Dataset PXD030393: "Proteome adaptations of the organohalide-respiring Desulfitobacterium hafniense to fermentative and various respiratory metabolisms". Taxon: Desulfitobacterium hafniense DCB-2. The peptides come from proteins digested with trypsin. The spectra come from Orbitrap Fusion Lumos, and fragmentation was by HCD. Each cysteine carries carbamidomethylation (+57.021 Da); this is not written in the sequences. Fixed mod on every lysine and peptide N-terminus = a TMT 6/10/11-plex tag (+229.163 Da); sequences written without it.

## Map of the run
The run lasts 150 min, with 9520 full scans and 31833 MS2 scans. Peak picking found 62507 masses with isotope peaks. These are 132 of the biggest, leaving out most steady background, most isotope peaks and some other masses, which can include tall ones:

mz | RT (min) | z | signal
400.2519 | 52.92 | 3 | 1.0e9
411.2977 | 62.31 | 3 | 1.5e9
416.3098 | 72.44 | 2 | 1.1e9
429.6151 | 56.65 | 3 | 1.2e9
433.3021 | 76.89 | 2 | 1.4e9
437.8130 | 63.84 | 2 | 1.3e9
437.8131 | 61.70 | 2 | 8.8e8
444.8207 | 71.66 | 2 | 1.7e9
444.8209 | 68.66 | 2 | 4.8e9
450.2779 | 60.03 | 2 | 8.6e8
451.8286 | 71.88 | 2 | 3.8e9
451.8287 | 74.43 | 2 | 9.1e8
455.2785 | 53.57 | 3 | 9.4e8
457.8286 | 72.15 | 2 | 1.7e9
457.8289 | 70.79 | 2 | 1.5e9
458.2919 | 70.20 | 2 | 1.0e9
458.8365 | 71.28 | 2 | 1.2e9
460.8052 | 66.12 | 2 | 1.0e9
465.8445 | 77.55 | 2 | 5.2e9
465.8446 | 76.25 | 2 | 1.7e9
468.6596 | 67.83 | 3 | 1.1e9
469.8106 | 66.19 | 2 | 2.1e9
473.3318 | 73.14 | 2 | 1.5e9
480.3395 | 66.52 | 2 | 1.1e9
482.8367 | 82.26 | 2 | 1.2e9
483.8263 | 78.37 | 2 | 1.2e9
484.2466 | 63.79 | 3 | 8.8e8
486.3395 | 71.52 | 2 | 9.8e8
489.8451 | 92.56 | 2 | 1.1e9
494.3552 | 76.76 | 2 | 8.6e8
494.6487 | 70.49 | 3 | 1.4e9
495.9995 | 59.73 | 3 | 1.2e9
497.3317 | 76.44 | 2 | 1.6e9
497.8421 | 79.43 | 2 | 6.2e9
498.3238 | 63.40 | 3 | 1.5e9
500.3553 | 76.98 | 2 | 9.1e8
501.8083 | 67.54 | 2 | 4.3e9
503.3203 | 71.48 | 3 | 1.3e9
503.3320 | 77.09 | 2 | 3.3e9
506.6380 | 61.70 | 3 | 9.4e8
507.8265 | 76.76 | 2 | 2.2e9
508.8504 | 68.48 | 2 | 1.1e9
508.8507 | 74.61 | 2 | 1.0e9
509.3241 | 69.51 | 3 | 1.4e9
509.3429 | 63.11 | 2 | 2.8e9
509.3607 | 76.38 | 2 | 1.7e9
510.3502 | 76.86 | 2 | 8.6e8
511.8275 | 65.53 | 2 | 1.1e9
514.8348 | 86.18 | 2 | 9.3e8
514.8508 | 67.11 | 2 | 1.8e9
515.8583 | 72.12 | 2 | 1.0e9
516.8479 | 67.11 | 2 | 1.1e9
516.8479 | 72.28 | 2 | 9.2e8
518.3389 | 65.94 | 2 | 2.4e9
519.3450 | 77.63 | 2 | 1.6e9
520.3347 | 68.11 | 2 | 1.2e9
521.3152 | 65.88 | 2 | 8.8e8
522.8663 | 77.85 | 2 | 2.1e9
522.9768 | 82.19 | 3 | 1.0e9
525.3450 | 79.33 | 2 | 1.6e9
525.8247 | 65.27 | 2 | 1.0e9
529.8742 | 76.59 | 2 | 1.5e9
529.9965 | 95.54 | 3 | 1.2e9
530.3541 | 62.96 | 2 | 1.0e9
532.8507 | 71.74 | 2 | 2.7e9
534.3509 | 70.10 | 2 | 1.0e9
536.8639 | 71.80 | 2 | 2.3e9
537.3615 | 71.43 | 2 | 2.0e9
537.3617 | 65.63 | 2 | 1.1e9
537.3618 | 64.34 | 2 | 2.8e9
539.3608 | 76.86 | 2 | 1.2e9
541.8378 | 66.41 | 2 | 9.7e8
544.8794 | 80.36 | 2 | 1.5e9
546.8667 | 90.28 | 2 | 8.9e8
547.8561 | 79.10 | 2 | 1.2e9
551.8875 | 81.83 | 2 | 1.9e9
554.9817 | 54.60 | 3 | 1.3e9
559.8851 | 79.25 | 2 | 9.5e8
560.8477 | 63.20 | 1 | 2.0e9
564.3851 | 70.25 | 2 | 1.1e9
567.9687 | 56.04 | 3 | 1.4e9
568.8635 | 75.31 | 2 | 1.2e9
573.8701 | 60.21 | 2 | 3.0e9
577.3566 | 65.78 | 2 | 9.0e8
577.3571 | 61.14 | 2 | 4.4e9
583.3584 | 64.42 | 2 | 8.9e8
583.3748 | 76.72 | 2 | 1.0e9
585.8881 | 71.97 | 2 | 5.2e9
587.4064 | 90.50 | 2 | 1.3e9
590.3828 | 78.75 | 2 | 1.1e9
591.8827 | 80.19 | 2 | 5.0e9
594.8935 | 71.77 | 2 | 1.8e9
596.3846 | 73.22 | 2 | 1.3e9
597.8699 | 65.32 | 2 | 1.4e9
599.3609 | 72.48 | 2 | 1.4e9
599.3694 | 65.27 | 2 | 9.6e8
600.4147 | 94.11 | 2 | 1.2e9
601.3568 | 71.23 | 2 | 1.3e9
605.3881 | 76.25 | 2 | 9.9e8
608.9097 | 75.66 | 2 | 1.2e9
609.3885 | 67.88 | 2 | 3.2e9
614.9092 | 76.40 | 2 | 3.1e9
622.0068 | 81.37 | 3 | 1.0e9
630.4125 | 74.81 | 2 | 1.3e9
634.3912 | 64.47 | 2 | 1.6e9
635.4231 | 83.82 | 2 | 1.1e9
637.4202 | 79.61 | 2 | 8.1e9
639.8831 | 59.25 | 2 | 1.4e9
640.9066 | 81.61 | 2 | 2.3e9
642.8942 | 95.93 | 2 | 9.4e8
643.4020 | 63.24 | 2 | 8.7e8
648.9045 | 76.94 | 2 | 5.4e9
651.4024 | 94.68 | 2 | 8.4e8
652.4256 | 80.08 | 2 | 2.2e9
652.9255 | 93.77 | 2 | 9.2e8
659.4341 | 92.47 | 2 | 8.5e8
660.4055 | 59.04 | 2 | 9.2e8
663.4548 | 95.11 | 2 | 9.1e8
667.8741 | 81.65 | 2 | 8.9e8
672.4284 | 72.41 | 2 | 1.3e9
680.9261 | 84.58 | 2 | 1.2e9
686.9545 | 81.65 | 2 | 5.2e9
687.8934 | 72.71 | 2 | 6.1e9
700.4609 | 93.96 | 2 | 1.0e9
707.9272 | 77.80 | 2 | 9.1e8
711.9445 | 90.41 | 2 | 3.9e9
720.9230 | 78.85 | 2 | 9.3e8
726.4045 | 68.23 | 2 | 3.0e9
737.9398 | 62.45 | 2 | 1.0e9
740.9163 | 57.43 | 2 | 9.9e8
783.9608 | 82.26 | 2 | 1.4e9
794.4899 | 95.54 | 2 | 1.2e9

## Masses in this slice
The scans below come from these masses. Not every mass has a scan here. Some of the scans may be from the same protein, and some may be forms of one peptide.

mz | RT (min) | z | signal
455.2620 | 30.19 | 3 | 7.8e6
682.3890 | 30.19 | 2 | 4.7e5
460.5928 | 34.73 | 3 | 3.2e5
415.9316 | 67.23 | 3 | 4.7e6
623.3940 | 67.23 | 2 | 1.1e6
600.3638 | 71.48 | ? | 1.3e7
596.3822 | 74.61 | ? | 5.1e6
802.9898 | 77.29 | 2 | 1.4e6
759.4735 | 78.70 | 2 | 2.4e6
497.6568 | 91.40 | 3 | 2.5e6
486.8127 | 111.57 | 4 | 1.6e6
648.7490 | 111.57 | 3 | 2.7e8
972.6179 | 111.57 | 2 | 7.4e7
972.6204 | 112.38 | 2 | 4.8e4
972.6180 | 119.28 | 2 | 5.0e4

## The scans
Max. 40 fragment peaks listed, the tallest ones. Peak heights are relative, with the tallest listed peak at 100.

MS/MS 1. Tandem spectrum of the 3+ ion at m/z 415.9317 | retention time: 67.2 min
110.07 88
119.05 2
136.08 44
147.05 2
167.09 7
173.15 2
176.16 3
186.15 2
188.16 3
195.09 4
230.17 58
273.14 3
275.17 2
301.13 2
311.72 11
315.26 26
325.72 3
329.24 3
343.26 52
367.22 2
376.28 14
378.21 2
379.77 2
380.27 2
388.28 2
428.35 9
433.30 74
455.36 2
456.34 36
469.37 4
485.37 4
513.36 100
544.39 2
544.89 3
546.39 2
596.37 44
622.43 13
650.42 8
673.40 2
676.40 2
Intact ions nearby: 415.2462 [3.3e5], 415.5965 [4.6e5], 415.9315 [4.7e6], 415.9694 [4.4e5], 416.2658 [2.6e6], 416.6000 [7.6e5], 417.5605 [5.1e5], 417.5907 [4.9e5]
What each peak is: [(376.28, "y1"), (433.30, "y2"), (596.37, "y3"), (367.22, "y4^2+"), (343.26, "b1"), (456.34, "b2"), (513.36, "b3"), (650.42, "b4"), (325.72, "b4^2+"), (315.26, "a1"), (428.35, "a2"), (485.37, "a3"), (622.43, "a4"), (167.09, "internal GH-CO"), (195.09, "internal GH"), (273.14, "internal HY-CO"), (301.13, "internal HY"), (110.07, "H immonium"), (136.08, "Y immonium"), (230.17, "tag ion")]
Ranking:
* LIGHYGK, 0.99

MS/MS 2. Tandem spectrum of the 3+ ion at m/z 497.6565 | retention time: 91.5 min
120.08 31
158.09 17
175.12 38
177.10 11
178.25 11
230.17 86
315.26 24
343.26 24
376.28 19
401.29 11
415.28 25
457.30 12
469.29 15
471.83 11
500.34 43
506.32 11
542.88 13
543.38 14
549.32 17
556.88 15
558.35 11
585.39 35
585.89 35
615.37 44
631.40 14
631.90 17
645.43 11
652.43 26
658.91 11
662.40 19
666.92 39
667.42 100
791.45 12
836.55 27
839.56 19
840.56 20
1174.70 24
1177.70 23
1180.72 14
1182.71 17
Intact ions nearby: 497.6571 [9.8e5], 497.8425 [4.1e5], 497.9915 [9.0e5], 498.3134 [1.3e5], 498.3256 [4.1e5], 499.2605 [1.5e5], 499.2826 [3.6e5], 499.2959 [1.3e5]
What each peak is: [(175.12, "y1"), (549.32, "y5"), (662.40, "y6"), (791.45, "y7"), (343.26, "b1"), (415.28, "b3^2+"), (471.83, "b4^2+"), (500.34, "b5^2+"), (556.88, "b6^2+"), (585.39, "b7^2+"), (158.09, "y1-NH3"), (315.26, "a1"), (120.08, "F immonium"), (230.17, "tag ion"), (585.89, "b7^2+ isotope")]
Ranking:
* LKELGLGFR, 0.99

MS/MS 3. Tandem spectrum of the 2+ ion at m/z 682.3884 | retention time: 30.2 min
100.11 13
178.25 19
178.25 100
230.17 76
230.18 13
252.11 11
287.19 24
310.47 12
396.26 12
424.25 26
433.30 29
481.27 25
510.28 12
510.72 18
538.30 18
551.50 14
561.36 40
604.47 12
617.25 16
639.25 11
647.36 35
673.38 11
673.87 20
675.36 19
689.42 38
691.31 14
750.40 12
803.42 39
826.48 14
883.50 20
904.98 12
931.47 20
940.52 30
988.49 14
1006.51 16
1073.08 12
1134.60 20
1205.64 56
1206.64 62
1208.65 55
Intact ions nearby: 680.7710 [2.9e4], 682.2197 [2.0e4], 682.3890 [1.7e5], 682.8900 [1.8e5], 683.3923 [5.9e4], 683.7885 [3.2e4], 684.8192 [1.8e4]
What each peak is: [(433.30, "y2"), (561.36, "y3"), (689.42, "y4"), (826.48, "y5"), (883.50, "y6"), (940.52, "y7"), (287.19, "b1"), (424.25, "b2"), (481.27, "b3"), (538.30, "b4"), (675.36, "b5"), (803.42, "b6"), (931.47, "b7"), (988.49, "b8"), (396.26, "a2"), (647.36, "a5"), (673.38, "prec-H2O^2+"), (673.87, "prec-NH3^2+"), (252.11, "internal HGG"), (230.17, "tag ion")]
Ranking:
* GHGGHQQGK, 0.99

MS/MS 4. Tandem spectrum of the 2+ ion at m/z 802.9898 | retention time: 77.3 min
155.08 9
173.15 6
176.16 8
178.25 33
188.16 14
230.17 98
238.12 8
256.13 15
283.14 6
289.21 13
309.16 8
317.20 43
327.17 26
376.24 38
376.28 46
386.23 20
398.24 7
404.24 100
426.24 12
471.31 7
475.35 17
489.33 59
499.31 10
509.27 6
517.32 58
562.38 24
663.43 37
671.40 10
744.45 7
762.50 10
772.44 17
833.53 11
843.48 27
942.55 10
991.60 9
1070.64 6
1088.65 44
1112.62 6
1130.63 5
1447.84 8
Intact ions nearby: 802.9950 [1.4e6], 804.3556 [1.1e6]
What each peak is: [(376.28, "y1"), (475.35, "y2"), (562.38, "y3"), (663.43, "y4"), (762.50, "y5"), (833.53, "y6"), (991.60, "y8"), (1088.65, "y9"), (317.20, "b1"), (404.24, "b2"), (517.32, "b3"), (671.40, "b5"), (772.44, "b6"), (843.48, "b7"), (942.55, "b8"), (1130.63, "b10"), (1070.64, "y9-H2O"), (386.23, "b2-H2O"), (499.31, "b3-H2O"), (1112.62, "b10-H2O"), (289.21, "a1"), (376.24, "a2"), (489.33, "a3"), (744.45, "a6"), (155.08, "internal PG"), (238.12, "internal PGT-H2O"), (256.13, "internal PGT"), (327.17, "internal PGTA"), (426.24, "internal PGTAV"), (230.17, "tag ion")]
Ranking:
* SSLPGTAVTSVK, 0.99

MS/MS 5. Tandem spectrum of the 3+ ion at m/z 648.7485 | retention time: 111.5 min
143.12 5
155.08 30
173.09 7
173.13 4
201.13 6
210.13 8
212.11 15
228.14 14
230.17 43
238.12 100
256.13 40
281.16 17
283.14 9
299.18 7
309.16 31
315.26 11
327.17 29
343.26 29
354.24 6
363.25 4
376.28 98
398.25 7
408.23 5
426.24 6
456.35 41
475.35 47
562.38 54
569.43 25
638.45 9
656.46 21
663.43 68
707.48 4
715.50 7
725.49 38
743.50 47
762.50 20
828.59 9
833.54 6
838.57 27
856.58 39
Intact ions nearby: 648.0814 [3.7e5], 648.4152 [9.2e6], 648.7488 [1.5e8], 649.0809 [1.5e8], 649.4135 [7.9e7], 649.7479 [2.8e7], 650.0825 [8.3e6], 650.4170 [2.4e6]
Against scan 4, the neutral mass is about 339.26 Da heavier. The peaks in common include scan 4's y1, y2, y3, y4, y5 and y6. Shifted by that mass: that scan's b1 to 656.46 (b4 here), b2 to 743.50 (b5 here), b3 to 856.58 (b6 here).
What each peak is: [(376.28, "y1"), (475.35, "y2"), (562.38, "y3"), (663.43, "y4"), (762.50, "y5"), (833.54, "y6"), (343.26, "b1"), (456.35, "b2"), (569.43, "b3"), (656.46, "b4"), (743.50, "b5"), (856.58, "b6"), (638.45, "b4-H2O"), (725.49, "b5-H2O"), (838.57, "b6-H2O"), (315.26, "a1"), (715.50, "a5"), (828.59, "a6"), (155.08, "internal PG"), (173.09, "internal TA"), (173.13, "internal LS-CO"), (201.13, "internal LS"), (238.12, "internal PGT-H2O"), (256.13, "internal PGT"), (327.17, "internal PGTA"), (426.24, "internal PGTAV"), (230.17, "tag ion")]
Ranking:
* ILLSSLPGTAVTSVK, 0.99

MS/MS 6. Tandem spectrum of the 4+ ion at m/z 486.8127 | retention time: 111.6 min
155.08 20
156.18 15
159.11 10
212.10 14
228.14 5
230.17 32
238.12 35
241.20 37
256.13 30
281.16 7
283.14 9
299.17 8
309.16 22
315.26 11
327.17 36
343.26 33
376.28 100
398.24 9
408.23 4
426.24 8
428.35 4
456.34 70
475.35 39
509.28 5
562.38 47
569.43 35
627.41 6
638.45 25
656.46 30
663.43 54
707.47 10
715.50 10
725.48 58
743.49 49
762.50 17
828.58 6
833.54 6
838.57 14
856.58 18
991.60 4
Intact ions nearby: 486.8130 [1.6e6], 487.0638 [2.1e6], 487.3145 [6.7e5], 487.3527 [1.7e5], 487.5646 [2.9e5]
The same neutral mass as scan 5, in a different charge state and at about the same time. Shared peaks include that scan's b5, b6, y1, y2, y3, y4, y5 and y6.
What each peak is: [(376.28, "y1"), (475.35, "y2"), (562.38, "y3"), (663.43, "y4"), (762.50, "y5"), (833.54, "y6"), (991.60, "y8"), (343.26, "b1"), (456.34, "b2"), (569.43, "b3"), (656.46, "b4"), (743.49, "b5"), (856.58, "b6"), (638.45, "b4-H2O"), (725.48, "b5-H2O"), (838.57, "b6-H2O"), (315.26, "a1"), (428.35, "a2"), (715.50, "a5"), (828.58, "a6"), (155.08, "internal PG"), (238.12, "internal PGT-H2O"), (256.13, "internal PGT"), (327.17, "internal PGTA"), (426.24, "internal PGTAV"), (230.17, "tag ion")]
Ranking:
* ILLSSLPGTAVTSVK, 0.99

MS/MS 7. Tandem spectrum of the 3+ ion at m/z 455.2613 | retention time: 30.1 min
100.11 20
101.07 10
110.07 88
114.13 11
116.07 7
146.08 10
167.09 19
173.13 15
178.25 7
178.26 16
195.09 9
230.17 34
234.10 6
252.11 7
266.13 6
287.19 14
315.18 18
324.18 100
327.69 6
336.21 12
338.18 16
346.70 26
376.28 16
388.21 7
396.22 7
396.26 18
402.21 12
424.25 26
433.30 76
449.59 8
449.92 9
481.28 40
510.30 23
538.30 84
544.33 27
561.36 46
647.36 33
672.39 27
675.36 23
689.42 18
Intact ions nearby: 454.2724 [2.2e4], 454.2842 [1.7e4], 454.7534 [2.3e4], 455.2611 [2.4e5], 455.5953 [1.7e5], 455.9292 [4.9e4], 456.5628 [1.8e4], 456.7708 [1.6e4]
Same neutral mass as scan 3, at another charge and at about the same time. Recurring here: scan 3's b1, b2, b3, b4, b5, y2, y3 and y4.
What each peak is: [(376.28, "y1"), (433.30, "y2"), (561.36, "y3"), (689.42, "y4"), (287.19, "b1"), (424.25, "b2"), (481.28, "b3"), (538.30, "b4"), (675.36, "b5"), (338.18, "b5^2+"), (402.21, "b6^2+"), (544.33, "y3-NH3"), (672.39, "y4-NH3"), (396.26, "a2"), (510.30, "a4"), (647.36, "a5"), (449.59, "prec-NH3^3+"), (167.09, "internal HG-CO"), (195.09, "internal HG"), (252.11, "internal HGG"), (266.13, "internal HQ"), (101.07, "Q immonium"), (110.07, "H immonium"), (230.17, "tag ion"), (449.92, "prec-NH3^3+ isotope")]
Ranking:
* GHGGHQQGK, 0.99

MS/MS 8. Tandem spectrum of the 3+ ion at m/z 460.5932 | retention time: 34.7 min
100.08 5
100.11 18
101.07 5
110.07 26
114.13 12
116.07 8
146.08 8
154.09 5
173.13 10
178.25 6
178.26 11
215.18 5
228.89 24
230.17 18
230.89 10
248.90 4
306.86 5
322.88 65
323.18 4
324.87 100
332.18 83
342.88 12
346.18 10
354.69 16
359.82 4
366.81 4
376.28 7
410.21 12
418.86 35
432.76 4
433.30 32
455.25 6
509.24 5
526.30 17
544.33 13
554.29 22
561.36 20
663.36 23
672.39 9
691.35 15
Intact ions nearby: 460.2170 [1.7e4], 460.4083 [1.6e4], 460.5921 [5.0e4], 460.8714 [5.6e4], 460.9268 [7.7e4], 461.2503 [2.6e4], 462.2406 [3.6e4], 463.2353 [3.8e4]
Compared with scan 3, the neutral mass is about 16.00 Da heavier. The peaks in common include scan 3's y2 and y3. Shifted by that mass: that scan's b4 to 554.29, b5 to 691.35.
What each peak is: [(376.28, "y1"), (433.30, "y2"), (561.36, "y3"), (554.29, "b4"), (691.35, "b5"), (346.18, "b5^2+"), (410.21, "b6^2+"), (544.33, "y3-NH3"), (672.39, "y4-NH3"), (526.30, "a4"), (663.36, "a5"), (101.07, "Q immonium"), (110.07, "H immonium"), (230.17, "tag ion")]
Ranking:
* GH[+15.9949]GGHQQGK, 0.70

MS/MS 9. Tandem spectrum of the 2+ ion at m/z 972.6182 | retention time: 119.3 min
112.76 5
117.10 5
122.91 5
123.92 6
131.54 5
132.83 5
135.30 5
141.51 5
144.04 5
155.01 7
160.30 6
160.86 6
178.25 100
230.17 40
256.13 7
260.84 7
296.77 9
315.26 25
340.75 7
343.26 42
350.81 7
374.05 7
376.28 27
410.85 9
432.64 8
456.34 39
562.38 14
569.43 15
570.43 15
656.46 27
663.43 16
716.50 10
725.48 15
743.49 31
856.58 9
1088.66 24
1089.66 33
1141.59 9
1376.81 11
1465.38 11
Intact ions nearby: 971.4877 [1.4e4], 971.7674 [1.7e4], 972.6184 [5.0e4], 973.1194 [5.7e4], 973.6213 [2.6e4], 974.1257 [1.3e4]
Same neutral mass as scan 6, in a different charge state, but 8 min later. The peaks in common include that scan's b2, b3, b4, b5, b6, y1, y3 and y4.
What each peak is: [(376.28, "y1"), (562.38, "y3"), (663.43, "y4"), (1088.66, "y9"), (343.26, "b1"), (456.34, "b2"), (569.43, "b3"), (656.46, "b4"), (743.49, "b5"), (856.58, "b6"), (725.48, "b5-H2O"), (315.26, "a1"), (256.13, "internal PGT"), (230.17, "tag ion")]
Ranking:
* ILLSSLPGTAVTSVK, 0.99

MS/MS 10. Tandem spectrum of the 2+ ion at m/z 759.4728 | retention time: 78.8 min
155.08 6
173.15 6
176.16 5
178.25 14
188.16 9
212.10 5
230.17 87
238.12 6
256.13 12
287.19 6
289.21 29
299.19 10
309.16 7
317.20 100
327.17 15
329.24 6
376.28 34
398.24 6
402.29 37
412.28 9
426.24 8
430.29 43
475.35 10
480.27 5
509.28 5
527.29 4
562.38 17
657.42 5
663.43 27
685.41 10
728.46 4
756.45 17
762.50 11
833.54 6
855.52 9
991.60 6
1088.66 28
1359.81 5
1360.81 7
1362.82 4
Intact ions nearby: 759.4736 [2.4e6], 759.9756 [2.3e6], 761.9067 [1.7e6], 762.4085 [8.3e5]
Against scan 4, the neutral mass is about 87.03 Da lighter. The peaks in common include that scan's y1, y2, y3, y4, y5, y6, y8 and y9. Moved by the same mass: that scan's b3 to 430.29 (b2 here), b6 to 685.41 (b5 here), b7 to 756.45 (b6 here), b8 to 855.52 (b7 here).
What each peak is: [(376.28, "y1"), (475.35, "y2"), (562.38, "y3"), (663.43, "y4"), (762.50, "y5"), (833.54, "y6"), (991.60, "y8"), (1088.66, "y9"), (317.20, "b1"), (430.29, "b2"), (685.41, "b5"), (756.45, "b6"), (855.52, "b7"), (412.28, "b2-H2O"), (289.21, "a1"), (402.29, "a2"), (657.42, "a5"), (728.46, "a6"), (155.08, "internal PG"), (238.12, "internal PGT-H2O"), (256.13, "internal PGT"), (327.17, "internal PGTA"), (426.24, "internal PGTAV"), (527.29, "internal PGTAVT"), (230.17, "tag ion")]
Ranking:
* SLPGTAVTSVK, 0.99

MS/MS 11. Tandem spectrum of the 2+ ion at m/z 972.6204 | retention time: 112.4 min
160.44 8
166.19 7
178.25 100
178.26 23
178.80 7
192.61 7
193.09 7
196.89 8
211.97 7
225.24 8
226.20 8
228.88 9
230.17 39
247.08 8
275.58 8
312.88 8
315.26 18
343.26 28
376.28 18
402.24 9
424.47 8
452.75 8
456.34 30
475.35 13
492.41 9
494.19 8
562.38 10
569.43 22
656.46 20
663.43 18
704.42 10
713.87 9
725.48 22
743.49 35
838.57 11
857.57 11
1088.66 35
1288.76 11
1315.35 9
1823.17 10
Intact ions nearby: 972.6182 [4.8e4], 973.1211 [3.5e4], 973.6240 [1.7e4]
Same neutral mass as scan 5, at another charge. Shared peaks include that scan's b2, b3, b4, b5, y1, y2, y3 and y4.
What each peak is: [(376.28, "y1"), (475.35, "y2"), (562.38, "y3"), (663.43, "y4"), (1088.66, "y9"), (343.26, "b1"), (456.34, "b2"), (569.43, "b3"), (656.46, "b4"), (743.49, "b5"), (725.48, "b5-H2O"), (838.57, "b6-H2O"), (315.26, "a1"), (230.17, "tag ion")]
Ranking:
* ILLSSLPGTAVTSVK, 0.99

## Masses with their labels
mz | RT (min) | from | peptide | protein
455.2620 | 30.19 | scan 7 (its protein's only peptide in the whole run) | GHGGHQQGK | Precorrin-3B C17-methyltransferase (B8G238) (rests on one peptide)
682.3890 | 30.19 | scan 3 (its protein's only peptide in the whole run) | GHGGHQQGK | Precorrin-3B C17-methyltransferase (B8G238) (rests on one peptide)
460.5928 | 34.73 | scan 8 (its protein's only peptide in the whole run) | GH[+15.9949]GGHQQGK (uncertain) | Precorrin-3B C17-methyltransferase (B8G238), if the peptide is right (rests on one peptide)
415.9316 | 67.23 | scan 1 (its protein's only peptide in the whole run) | LIGHYGK | histidine kinase (B8G277) (rests on one peptide)
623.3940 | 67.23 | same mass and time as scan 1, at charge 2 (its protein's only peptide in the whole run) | LIGHYGK | histidine kinase (B8G277) (rests on one peptide)
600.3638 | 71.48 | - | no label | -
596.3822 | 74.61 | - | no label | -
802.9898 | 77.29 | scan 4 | SSLPGTAVTSVK | rpoA
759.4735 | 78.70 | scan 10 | SLPGTAVTSVK | rpoA
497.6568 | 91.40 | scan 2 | LKELGLGFR | rpoA
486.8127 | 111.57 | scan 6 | ILLSSLPGTAVTSVK | rpoA
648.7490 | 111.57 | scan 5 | ILLSSLPGTAVTSVK | rpoA
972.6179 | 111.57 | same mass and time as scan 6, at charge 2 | ILLSSLPGTAVTSVK | rpoA
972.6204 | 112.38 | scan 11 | ILLSSLPGTAVTSVK | rpoA
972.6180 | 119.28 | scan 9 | ILLSSLPGTAVTSVK | rpoA

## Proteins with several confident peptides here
- Scans 2, 4, 5, 6, 9, 10 and 11: 4 peptides of DNA-directed RNA polymerase subunit alpha (rpoA, B8G1Z4). These scans cover residues 43-57 and 303-311 of its 315 residues.